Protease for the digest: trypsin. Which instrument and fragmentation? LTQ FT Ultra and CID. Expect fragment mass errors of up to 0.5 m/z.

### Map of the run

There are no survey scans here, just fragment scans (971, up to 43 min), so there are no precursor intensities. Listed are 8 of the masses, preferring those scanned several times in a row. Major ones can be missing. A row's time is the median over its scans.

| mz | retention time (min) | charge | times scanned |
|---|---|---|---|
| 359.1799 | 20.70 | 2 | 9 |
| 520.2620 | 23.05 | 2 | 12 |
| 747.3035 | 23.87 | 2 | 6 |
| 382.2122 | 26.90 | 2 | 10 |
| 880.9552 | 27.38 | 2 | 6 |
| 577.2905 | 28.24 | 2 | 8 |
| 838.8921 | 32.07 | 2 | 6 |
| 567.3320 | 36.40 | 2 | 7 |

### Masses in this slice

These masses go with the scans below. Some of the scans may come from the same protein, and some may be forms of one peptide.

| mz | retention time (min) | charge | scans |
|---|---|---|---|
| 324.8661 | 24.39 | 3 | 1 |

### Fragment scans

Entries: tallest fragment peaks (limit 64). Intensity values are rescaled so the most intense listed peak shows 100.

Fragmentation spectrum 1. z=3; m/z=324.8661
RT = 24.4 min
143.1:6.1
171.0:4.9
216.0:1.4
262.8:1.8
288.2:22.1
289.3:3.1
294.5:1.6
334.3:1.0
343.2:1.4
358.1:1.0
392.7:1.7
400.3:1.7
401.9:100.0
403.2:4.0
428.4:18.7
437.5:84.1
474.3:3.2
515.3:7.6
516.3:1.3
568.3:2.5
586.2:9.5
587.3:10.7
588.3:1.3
Annotated peaks: {"288.2": "y(2) +LR", "403.2": "y(3) +D", "474.3": "y(4) +A", "587.3": "y(5) +L", "401.9": "y(7)++ +SK", "437.5": "y(8)++ +A", "171.0": "b(2) +VA", "428.4": "y(8)-H2O++", "143.1": "a(2)", "588.3": "y(5) 13C"}
Putative peptide: VASKLADLR
How sure: 99%
Alternative assignments: none found

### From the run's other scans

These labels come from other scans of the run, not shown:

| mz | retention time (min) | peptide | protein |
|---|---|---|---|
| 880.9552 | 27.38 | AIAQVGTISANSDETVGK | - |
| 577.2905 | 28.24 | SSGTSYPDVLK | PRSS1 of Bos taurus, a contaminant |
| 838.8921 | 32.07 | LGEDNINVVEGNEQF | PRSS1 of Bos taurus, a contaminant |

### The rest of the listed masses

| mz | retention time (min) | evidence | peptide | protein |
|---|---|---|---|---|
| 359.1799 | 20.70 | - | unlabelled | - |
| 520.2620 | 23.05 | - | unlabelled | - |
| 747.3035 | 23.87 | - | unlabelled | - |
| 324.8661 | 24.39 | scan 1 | VASKLADLR | - |
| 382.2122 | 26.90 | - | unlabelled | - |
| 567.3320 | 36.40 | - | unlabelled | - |